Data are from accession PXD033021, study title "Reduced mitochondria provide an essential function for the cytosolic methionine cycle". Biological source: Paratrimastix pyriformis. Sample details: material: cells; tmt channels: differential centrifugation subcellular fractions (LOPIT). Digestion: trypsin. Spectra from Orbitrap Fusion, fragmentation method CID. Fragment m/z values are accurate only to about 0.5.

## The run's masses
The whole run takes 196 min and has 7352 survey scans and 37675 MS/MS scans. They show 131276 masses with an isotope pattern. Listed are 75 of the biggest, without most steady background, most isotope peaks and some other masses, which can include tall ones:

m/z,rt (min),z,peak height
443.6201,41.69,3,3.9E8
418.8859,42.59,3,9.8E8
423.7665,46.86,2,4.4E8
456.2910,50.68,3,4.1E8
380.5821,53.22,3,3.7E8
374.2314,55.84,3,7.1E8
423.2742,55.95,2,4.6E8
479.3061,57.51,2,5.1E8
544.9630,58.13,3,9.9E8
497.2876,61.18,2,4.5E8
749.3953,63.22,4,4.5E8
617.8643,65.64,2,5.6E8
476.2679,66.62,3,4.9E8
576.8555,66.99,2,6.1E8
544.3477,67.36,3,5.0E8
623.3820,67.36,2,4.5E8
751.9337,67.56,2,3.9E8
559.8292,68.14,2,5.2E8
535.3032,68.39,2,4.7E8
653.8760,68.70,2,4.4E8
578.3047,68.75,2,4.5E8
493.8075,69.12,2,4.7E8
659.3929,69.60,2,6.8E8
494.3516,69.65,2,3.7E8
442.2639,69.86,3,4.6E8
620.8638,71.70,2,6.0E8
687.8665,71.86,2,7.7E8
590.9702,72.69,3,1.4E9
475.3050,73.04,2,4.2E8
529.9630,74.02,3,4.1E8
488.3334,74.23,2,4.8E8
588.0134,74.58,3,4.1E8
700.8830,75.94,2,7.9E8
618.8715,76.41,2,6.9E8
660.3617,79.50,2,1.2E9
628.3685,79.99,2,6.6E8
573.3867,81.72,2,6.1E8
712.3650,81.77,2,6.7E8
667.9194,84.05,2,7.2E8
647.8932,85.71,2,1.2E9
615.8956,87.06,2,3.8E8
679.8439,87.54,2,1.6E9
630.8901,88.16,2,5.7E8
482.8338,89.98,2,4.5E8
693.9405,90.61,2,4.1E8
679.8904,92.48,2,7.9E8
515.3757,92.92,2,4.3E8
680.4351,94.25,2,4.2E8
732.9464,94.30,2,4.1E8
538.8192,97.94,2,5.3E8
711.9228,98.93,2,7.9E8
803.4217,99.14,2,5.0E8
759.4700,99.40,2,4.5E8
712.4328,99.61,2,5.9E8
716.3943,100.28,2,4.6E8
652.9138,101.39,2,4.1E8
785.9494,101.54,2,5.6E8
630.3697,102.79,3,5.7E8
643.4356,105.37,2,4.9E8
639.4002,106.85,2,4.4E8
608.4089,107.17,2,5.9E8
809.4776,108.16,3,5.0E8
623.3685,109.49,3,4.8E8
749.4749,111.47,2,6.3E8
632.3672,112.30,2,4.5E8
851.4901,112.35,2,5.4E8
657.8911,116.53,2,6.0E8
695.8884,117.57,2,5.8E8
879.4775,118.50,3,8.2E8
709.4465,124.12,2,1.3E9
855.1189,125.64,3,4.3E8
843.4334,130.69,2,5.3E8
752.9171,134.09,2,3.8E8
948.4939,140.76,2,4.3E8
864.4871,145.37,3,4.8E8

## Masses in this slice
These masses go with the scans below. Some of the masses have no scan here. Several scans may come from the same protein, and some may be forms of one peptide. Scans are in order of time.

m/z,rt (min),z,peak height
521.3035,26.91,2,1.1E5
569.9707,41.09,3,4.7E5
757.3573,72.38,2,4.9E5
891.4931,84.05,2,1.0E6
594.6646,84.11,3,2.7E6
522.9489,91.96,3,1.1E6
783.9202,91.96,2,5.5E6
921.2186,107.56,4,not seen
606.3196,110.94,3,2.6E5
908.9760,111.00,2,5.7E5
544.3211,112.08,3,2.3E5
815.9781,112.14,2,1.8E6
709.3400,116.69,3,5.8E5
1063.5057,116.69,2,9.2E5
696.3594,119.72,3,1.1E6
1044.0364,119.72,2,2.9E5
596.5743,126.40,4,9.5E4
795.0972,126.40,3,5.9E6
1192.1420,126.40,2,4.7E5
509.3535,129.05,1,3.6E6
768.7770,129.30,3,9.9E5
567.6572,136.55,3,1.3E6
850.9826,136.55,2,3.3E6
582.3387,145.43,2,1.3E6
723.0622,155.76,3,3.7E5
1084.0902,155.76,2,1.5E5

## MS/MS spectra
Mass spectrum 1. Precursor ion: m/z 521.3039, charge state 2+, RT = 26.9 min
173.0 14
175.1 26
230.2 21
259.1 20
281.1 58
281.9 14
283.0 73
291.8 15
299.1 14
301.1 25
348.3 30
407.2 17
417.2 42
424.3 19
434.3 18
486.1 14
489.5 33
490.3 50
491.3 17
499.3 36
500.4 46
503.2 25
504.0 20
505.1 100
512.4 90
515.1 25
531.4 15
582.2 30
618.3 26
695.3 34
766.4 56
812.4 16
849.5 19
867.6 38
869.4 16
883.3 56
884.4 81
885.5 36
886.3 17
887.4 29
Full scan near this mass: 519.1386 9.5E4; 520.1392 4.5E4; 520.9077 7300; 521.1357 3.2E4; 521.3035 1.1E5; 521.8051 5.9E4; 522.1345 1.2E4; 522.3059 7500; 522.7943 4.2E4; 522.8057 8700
Identified fragments:
ion	m/z
y1 +R	175.1
y5	531.4
y6 +S	618.3
b2 +[+229.1629]-GH	424.3
b4 +SA	582.2
b4++	291.8
b5 +L	695.3
b5++	348.3
b6 +A	766.4
b7 +T	867.6
b7++	434.3
b2-NH3	407.2
b7-H2O	849.5
y2-NH3 or a1	259.1
parent-H2O++	512.4
Proposed peptide: [+229.1629]-GHSALATR (80%)

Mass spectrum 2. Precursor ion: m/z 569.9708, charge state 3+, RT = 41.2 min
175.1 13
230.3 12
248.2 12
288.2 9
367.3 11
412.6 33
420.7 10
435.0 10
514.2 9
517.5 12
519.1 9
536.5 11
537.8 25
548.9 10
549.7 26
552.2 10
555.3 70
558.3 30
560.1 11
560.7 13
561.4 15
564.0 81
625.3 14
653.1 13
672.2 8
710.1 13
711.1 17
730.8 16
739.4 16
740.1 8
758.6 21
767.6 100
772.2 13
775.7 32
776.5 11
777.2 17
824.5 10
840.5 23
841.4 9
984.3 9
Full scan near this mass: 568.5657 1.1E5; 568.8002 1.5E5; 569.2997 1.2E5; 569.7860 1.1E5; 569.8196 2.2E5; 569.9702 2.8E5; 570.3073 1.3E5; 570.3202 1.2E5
Identified fragments:
ion	m/z
y1 +R	175.1
y6	672.2
y8 +PA	840.5
y8++	420.7
b5++	435.0
b7++ +PA	519.1
b9+++ +TP	412.6
b11++ +AL	710.1
b12-H2O++	758.6
a4	739.4
b12++ or b4	767.6
parent-H2O+++	564.0
y8 M+1	841.4
Proposed peptide: [+229.1629]-DREHTPATPALDR (95%)

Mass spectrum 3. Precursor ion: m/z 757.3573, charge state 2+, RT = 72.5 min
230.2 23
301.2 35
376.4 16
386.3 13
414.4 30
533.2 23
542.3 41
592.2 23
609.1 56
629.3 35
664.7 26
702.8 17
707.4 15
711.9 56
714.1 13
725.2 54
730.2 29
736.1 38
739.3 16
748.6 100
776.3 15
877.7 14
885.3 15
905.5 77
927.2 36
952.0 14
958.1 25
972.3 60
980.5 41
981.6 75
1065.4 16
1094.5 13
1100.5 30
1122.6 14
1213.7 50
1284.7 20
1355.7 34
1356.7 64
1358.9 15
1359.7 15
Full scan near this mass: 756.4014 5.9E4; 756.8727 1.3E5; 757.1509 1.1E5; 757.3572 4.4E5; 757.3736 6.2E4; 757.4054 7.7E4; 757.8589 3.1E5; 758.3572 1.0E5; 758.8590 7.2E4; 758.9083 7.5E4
Identified fragments:
ion	m/z
y5	609.1
y7 +FE	885.3
y8 +S	972.3
y9 +Q	1100.5
y10 +L	1213.7
b1 +[+229.1629]-A	301.2
b2 +L	414.4
b3 +Q	542.3
b4 +S	629.3
b5 +F	776.3
b6 +E	905.5
b7 +C[+57.0215]	1065.4
b8 +G	1122.6
y5-NH3	592.2
a2	386.3
a8	1094.5
parent-H2O++	748.6
Proposed peptide: [+229.1629]-ALQSFEC[+57.0215]GC[+57.0215]GR (99%)

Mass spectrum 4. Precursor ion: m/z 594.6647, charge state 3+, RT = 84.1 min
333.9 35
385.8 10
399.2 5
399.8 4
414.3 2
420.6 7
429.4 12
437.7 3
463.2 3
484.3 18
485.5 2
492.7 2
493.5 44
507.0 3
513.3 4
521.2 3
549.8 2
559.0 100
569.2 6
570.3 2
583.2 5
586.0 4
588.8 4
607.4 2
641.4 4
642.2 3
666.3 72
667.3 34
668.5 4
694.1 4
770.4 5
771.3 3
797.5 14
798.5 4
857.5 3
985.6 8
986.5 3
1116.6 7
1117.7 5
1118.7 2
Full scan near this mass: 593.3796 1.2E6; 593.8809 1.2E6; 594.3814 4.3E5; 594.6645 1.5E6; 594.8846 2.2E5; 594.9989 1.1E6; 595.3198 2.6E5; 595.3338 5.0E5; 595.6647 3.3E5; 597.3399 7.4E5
Identified fragments:
ion	m/z
y5	569.2
y6 +P	666.3
y6++	333.9
y7 +M	797.5
y7++	399.2
y8++ +Q	463.2
y9++ +S	507.0
b2 +[+229.1629]-AI	414.3
b3 +V	513.3
b4 +Q	641.4
b5 +E	770.4
b5++	385.8
b6 +S	857.5
b6++	429.4
b7 +Q	985.6
b7++	493.5
b8 +M	1116.6
b8++	559.0
b9++ +P	607.4
b7-H2O++	484.3
b8-H2O++	549.8
parent-H2O+++	588.8
y5 M+1	570.3
y6 M+1	667.3
b5 M+1	771.3
y7 M+1	798.5
b7 M+1	986.5
b8 M+1	1117.7
Proposed peptide: [+229.1629]-AIVQESQMPPPTVR (99%)

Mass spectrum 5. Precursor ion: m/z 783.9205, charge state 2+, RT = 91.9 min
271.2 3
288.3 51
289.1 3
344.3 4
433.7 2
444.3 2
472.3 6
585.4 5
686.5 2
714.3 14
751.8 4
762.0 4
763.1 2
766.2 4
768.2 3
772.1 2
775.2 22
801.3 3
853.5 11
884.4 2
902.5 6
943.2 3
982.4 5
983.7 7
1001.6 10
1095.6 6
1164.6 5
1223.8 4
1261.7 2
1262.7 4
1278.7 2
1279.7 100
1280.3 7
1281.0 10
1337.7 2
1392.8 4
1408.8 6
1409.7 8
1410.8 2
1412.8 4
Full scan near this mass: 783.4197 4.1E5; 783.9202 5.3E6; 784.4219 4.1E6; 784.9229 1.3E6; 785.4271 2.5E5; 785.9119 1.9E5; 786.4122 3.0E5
Identified fragments:
ion	m/z
y2 +LR	288.3
y7	853.5
y8 +E	982.4
y9 +L	1095.6
y10 +Q	1223.8
b1 +[+229.1629]-N	344.3
b2 +Q	472.3
b3 +L	585.4
b4 +E	714.3
b5 +S	801.3
b6 +T	902.5
b7 +V	1001.6
b8 +Y	1164.6
b9 +D	1279.7
b10 +L	1392.8
y2-NH3	271.2
b6-H2O	884.4
b7-H2O	983.7
b9-H2O	1261.7
b9-NH3	1262.7
a2	444.3
a4	686.5
parent-H2O++	775.2
Proposed peptide: [+229.1629]-NQLESTVYDLR (99%)

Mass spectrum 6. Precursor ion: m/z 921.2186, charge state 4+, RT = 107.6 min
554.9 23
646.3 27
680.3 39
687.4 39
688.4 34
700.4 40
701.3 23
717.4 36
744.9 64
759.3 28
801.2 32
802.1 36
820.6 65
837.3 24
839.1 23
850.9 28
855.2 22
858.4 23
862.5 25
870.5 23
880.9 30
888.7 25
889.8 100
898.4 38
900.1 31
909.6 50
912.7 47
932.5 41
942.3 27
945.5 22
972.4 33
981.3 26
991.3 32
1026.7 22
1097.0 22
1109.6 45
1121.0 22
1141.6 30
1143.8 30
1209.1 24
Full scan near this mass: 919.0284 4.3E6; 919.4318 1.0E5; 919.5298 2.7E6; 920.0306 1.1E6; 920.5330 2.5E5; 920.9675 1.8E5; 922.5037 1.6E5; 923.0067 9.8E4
Identified fragments:
ion	m/z
y6	759.3
y7 +V	858.4
y8 +N	972.4
y9 +H	1109.6
y17++	909.6
y18++ +Y	991.3
y20++ +IV	1097.0
y22+++ +HE	820.6
b4	717.4
b9++	680.3
b10++ +E	744.9
b12++ +IV	850.9
b13++ +Y	932.5
b14++ +P	981.3
b5-H2O	862.5
Proposed peptide: [+229.1629]-NNVC[+57.0215]YLNDHEIVYPIAGTAVVHNVVNNEQR via the M+1 peak (90%)

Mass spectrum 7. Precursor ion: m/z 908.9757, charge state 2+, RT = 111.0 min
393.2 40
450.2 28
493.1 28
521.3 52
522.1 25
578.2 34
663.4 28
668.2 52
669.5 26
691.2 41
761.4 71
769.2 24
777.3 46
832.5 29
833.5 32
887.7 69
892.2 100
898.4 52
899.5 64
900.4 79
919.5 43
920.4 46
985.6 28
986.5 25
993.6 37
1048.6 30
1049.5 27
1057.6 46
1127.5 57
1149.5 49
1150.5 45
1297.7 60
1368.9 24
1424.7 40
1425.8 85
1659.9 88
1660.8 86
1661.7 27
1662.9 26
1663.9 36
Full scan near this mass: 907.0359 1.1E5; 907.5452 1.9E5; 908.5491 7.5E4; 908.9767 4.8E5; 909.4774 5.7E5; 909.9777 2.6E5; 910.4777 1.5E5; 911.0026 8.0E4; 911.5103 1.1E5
Identified fragments:
ion	m/z
y8	832.5
y9 +S	919.5
y10 +E	1048.6
y11 +T	1149.5
y14 +GAF	1424.7
b1 +[+229.1629]-Y	393.2
b2 +G	450.2
b3 +A	521.3
b4 +F	668.2
b6 +TE	898.4
b7 +S	985.6
a3	493.1
parent-H2O++	900.4
b3 M+1	522.1
Proposed peptide: [+229.1629]-YGAFTESPLYAAAAR (99%)

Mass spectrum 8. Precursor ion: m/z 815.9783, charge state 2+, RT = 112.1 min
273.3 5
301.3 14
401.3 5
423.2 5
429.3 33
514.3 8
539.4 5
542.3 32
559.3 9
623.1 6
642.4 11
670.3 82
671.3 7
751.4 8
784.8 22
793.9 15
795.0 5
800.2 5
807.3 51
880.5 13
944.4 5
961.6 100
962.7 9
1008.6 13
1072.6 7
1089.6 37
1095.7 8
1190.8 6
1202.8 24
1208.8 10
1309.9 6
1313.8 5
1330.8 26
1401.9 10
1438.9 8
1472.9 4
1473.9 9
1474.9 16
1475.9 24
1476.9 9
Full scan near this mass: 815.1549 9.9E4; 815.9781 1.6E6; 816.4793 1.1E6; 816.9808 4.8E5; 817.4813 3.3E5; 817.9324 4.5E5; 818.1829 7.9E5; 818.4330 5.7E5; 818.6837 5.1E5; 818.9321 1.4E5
Identified fragments:
ion	m/z
y3 +TFR	423.2
y6 +QSI	751.4
y8 +PL	961.6
y9 +Q	1089.6
y10 +L	1202.8
y11 +Q	1330.8
b1 +[+229.1629]-A	301.3
b2 +Q	429.3
b3 +L	542.3
b4 +Q	670.3
b6 +PL	880.5
b7 +Q	1008.6
b8 +S	1095.7
b9 +I	1208.8
b10 +T	1309.9
y8-NH3	944.4
y9-NH3	1072.6
y11-NH3	1313.8
b9-H2O	1190.8
b11-H2O	1438.9
a1	273.3
a2	401.3
a3	514.3
a4	642.4
parent-H2O++	807.3
b4 M+1	671.3
y8 M+1	962.7
Proposed peptide: [+229.1629]-AQLQPLQSITFR (99%)

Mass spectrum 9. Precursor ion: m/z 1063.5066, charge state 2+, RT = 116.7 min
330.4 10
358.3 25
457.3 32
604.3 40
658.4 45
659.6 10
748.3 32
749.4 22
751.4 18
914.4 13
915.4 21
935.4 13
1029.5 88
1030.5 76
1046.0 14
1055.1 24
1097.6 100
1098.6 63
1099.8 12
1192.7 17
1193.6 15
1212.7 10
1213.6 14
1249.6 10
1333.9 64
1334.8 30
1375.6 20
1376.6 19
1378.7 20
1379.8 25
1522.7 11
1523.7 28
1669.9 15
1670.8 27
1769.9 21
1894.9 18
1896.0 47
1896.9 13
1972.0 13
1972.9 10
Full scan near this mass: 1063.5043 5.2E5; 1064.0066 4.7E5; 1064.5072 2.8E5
Identified fragments:
ion	m/z
y6	604.3
y8 +GS	748.3
y11 +YGE	1097.6
y12 +D	1212.7
y13 +Y	1375.6
y15 +FF	1669.9
b1 +[+229.1629]-Q	358.3
b2 +V	457.3
b4 +FF	751.4
b5 +Y	914.4
b6 +D	1029.5
b7 +Y	1192.7
b8 +G	1249.6
b9 +E	1378.7
b15	1894.9
a1	330.4
y14 or b11	1522.7
y11 M+1	1098.6
b7 M+1	1193.6
y13 M+1	1376.6
Proposed peptide: [+229.1629]-QVFFYDYGEGSSGIDGR (99%)

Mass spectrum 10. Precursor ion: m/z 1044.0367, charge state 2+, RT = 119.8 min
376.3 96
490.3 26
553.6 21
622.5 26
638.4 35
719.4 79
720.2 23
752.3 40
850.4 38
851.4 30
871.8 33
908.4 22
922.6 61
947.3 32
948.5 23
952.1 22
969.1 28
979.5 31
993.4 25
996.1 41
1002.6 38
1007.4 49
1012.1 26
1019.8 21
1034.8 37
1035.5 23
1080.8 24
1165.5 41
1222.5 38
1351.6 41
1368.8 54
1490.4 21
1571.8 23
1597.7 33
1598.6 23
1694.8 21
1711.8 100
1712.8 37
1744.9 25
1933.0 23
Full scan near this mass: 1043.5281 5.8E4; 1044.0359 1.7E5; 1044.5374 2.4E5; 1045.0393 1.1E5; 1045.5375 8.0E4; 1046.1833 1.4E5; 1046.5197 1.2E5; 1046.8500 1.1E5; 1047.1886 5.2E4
Identified fragments:
ion	m/z
y1 +K[+229.1629]	376.3
y3 +FD	638.4
y4 +N	752.3
y6 +GI	922.6
y7 +A	993.4
y10 +C[+57.0215]QS	1368.8
y13 +GGD	1597.7
y14 +F	1744.9
b2 +[+229.1629]-LF	490.3
b5 +GGD	719.4
b7 +C[+57.0215]Q	1007.4
b9 +SA	1165.5
b10 +G	1222.5
b14	1711.8
y10-NH3	1351.6
b14-NH3	1694.8
parent-H2O++	1034.8
b5 M+1	720.2
y13 M+1	1598.6
b14 M+1	1712.8
Proposed peptide: [+229.1629]-LFGGDC[+57.0215]QSAGINFDK[+229.1629] (99%)

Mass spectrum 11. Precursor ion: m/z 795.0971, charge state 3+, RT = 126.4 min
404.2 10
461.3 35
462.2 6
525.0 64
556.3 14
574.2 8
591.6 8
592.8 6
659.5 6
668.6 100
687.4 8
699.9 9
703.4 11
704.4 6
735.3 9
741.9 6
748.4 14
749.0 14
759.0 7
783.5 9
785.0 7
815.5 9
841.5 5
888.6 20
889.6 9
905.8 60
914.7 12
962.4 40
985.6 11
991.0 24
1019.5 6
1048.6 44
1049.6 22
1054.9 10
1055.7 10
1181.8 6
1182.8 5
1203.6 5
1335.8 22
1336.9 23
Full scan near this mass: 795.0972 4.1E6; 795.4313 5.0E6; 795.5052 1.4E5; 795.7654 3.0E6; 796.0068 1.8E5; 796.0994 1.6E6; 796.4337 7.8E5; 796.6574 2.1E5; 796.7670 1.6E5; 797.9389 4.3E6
Identified fragments:
ion	m/z
y4	404.2
y5 +G	461.3
y6 +L	574.2
y7 +L	687.4
y8 +Q	815.5
y10 +AV	985.6
y12 +PV	1181.8
y12++	591.6
y14 +PG	1335.8
y14++	668.6
y15++ +C[+57.0215]	748.4
y18++ +FGQ	914.7
b4	556.3
b5 +F	703.4
b7 +GQ	888.6
b8 +C[+57.0215]	1048.6
b8++	525.0
b12++	699.9
b13++ +A	735.3
b14++ +V	785.0
b16++ +QL	905.8
b17++ +L	962.4
b18++ +G	991.0
b20++ +GA	1054.9
y14-H2O++	659.5
y5 M+1	462.2
b5 M+1	704.4
b7 M+1	889.6
b8 M+1	1049.6
y12 M+1	1182.8
y14 M+1	1336.9
Proposed peptide: [+229.1629]-ASPAFGQC[+57.0215]PGPVAVQLLGGATR (99%)

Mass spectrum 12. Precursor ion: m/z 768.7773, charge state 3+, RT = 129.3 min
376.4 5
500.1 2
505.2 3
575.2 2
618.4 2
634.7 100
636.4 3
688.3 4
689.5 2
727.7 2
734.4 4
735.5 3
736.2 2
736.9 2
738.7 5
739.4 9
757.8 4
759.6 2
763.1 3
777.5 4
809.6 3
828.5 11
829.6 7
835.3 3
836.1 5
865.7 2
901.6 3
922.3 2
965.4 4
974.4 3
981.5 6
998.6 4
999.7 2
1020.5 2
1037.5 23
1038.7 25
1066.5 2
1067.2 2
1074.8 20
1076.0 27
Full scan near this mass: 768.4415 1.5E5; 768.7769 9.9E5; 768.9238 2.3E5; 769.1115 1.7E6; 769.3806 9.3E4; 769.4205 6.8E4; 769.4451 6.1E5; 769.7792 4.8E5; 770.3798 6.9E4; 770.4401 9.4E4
Identified fragments:
ion	m/z
y1 +K[+229.1629]	376.4
y2 +E	505.2
y3 +I	618.4
y5 +PI	828.5
y9++	634.7
y13++	865.7
b3 +[+229.1629]-NC[+57.0215]A	575.2
b4 +L	688.3
b5 +F	835.3
b6 +S	922.3
b7 +D	1037.5
b4 M+1	689.5
y5 M+1	829.6
Proposed peptide: [+229.1629]-NC[+57.0215]ALFSDLGLRPIIEK[+229.1629] (99%)

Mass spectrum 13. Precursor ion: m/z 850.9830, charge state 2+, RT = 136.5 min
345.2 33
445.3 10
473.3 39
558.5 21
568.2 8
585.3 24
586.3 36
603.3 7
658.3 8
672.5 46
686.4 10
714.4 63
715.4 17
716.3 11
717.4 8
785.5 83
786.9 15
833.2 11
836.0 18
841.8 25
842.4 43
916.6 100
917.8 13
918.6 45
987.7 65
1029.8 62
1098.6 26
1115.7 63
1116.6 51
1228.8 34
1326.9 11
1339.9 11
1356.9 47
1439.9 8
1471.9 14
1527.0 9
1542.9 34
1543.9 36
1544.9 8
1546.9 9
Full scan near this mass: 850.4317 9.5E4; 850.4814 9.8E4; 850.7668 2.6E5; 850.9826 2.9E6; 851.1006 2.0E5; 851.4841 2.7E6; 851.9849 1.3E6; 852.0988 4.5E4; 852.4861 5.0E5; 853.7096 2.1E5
Identified fragments:
ion	m/z
y5	585.3
y6 +S	672.5
y8 +MI	916.6
y9 +A	987.7
y10 +Q	1115.7
y11 +L	1228.8
y12 +Q	1356.9
b1 +[+229.1629]-D	345.2
b2 +Q	473.3
b3 +L	586.3
b4 +Q	714.4
b10	1326.9
b11 +L	1439.9
b12 +S	1527.0
y12-NH3	1339.9
a2	445.3
a4	686.4
a3 or y10++	558.5
b3-H2O or y5-NH3	568.2
b5 or y7	785.5
b8-H2O or y10-NH3	1098.6
parent-H2O++	841.8
b4 M+1	715.4
y8 M+1	917.8
Proposed peptide: [+229.1629]-DQLQAMISPLLSR (99%)

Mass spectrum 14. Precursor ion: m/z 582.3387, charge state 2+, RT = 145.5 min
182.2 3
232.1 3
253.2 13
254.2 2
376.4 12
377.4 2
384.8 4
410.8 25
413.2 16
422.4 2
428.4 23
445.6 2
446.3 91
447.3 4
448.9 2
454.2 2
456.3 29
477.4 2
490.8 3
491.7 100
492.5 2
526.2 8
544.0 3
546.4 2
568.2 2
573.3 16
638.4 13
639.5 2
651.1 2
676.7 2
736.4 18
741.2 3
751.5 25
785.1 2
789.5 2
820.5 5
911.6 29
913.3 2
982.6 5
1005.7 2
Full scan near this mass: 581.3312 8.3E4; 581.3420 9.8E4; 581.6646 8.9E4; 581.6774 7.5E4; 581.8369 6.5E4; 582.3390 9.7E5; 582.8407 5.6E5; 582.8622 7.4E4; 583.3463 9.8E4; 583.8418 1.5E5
Identified fragments:
ion	m/z
y1 +Y	182.2
y2 +A	253.2
y3 +C[+57.0215]	413.2
y4 +L	526.2
y6 +PI	736.4
b2 +[+229.1629]-VV	428.4
b4 +PI	638.4
b5 +L	751.5
b6 +C[+57.0215]	911.6
b7 +A	982.6
parent-H2O++	573.3
b4 M+1	639.5
Proposed peptide: [+229.1629]-VVPILC[+57.0215]AY (99%)

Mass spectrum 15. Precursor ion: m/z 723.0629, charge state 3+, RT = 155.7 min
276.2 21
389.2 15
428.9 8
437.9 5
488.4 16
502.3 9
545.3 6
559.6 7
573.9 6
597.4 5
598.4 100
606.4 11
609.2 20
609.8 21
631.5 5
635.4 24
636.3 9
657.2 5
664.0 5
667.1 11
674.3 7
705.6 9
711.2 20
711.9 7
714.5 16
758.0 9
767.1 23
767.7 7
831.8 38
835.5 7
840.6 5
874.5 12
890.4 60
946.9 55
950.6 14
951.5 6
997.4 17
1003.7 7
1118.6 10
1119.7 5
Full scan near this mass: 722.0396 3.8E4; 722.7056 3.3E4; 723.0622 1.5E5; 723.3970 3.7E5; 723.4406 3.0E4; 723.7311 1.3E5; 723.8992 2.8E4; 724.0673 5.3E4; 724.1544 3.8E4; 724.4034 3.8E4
Identified fragments:
ion	m/z
y2 +TR	276.2
y3 +L	389.2
y4 +V	488.4
y5 +F	635.4
y7 +LS	835.5
y8 +D	950.6
b3 +[+229.1629]-TTI	545.3
b4 +E	674.3
b6 +SI	874.5
b6++	437.9
b7 +E	1003.7
b7++	502.3
b8 +D	1118.6
b9++ +V	609.2
b10++ +D	667.1
b12++ +LS	767.1
b13++ +F	840.6
b14++ +V	890.4
b15++ +L	946.9
b16++ +T	997.4
y10-H2O++	573.9
b11-H2O++	714.5
b12-H2O++	758.0
b13-H2O++	831.8
y5 M+1	636.3
y8 M+1	951.5
b8 M+1	1119.7
Proposed peptide: [+229.1629]-TTIESIEDVDLSFVLTR (99%)

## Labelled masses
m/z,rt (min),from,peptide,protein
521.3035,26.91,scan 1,[+229.1629]-GHSALATR (uncertain),"UBA domain-containing protein (A0ABQ8USX9), if the peptide is right"
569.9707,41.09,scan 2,[+229.1629]-DREHTPATPALDR,RNA helicase (A0ABQ8UI66)
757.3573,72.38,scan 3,[+229.1629]-ALQSFEC[+57.0215]GC[+57.0215]GR,UBA domain-containing protein (A0ABQ8USX9)
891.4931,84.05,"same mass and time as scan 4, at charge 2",[+229.1629]-AIVQESQMPPPTVR,RNA helicase (A0ABQ8UI66)
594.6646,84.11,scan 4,[+229.1629]-AIVQESQMPPPTVR,RNA helicase (A0ABQ8UI66)
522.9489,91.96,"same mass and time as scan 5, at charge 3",[+229.1629]-NQLESTVYDLR,Hypoxia up-regulated protein 1 (A0ABQ8UYX5)
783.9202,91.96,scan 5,[+229.1629]-NQLESTVYDLR,Hypoxia up-regulated protein 1 (A0ABQ8UYX5)
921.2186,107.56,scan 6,[+229.1629]-NNVC[+57.0215]YLNDHEIVYPIAGTAVVHNVVNNEQR via the M+1 peak,77 kDa echinoderm microtubule-associated protein (A0ABQ8UN01)
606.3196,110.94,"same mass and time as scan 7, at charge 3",[+229.1629]-YGAFTESPLYAAAAR,UBA domain-containing protein (A0ABQ8USX9)
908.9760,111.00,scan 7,[+229.1629]-YGAFTESPLYAAAAR,UBA domain-containing protein (A0ABQ8USX9)
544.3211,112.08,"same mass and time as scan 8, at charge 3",[+229.1629]-AQLQPLQSITFR,Leucine Rich Repeat family protein (A0ABQ8UD39)
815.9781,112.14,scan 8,[+229.1629]-AQLQPLQSITFR,Leucine Rich Repeat family protein (A0ABQ8UD39)
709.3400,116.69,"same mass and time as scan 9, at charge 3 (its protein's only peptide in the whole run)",[+229.1629]-QVFFYDYGEGSSGIDGR,Uncharacterized protein (A0ABQ8UM69) (rests on one peptide)
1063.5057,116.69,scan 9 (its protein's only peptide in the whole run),[+229.1629]-QVFFYDYGEGSSGIDGR,Uncharacterized protein (A0ABQ8UM69) (rests on one peptide)
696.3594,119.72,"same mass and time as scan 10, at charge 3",[+229.1629]-LFGGDC[+57.0215]QSAGINFDK[+229.1629],RNA helicase (A0ABQ8UI66)
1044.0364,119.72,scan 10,[+229.1629]-LFGGDC[+57.0215]QSAGINFDK[+229.1629],RNA helicase (A0ABQ8UI66)
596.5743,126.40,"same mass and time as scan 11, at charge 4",[+229.1629]-ASPAFGQC[+57.0215]PGPVAVQLLGGATR,Hypoxia up-regulated protein 1 (A0ABQ8UYX5)
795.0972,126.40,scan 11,[+229.1629]-ASPAFGQC[+57.0215]PGPVAVQLLGGATR,Hypoxia up-regulated protein 1 (A0ABQ8UYX5)
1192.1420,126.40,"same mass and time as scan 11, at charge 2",[+229.1629]-ASPAFGQC[+57.0215]PGPVAVQLLGGATR,Hypoxia up-regulated protein 1 (A0ABQ8UYX5)
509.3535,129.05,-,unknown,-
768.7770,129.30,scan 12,[+229.1629]-NC[+57.0215]ALFSDLGLRPIIEK[+229.1629],Leucine Rich Repeat family protein (A0ABQ8UD39)
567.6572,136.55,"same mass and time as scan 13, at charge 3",[+229.1629]-DQLQAMISPLLSR,Hypoxia up-regulated protein 1 (A0ABQ8UYX5)
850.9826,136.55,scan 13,[+229.1629]-DQLQAMISPLLSR,Hypoxia up-regulated protein 1 (A0ABQ8UYX5)
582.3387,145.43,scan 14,[+229.1629]-VVPILC[+57.0215]AY,Leucine Rich Repeat family protein (A0ABQ8UD39)
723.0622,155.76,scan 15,[+229.1629]-TTIESIEDVDLSFVLTR,Hypoxia up-regulated protein 1 (A0ABQ8UYX5)
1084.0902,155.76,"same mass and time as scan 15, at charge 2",[+229.1629]-TTIESIEDVDLSFVLTR,Hypoxia up-regulated protein 1 (A0ABQ8UYX5)

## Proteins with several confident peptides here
- Scans 2, 4 and 10: 3 peptides of RNA helicase (PAPYR_5201, A0ABQ8UI66). These scans cover residues 135-149, 349-362 and 608-620 of its 690 residues.
- Scans 3 and 7: 2 peptides of UBA domain-containing protein (PAPYR_2209, A0ABQ8USX9). These scans cover residues 424-434 and 542-556 of its 1362 residues. Scan 1 may belong here too.
- Scans 5, 11, 13 and 15: 4 peptides of Hypoxia up-regulated protein 1 (PAPYR_1674, A0ABQ8UYX5). These scans cover residues 391-420, 430-451 and 814-824 of its 1278 residues.
- Scans 8, 12 and 14: 3 peptides of Leucine Rich Repeat family protein (PAPYR_9431, A0ABQ8UD39). These scans cover residues 47-58, 337-352 and 538-545 of its 545 residues.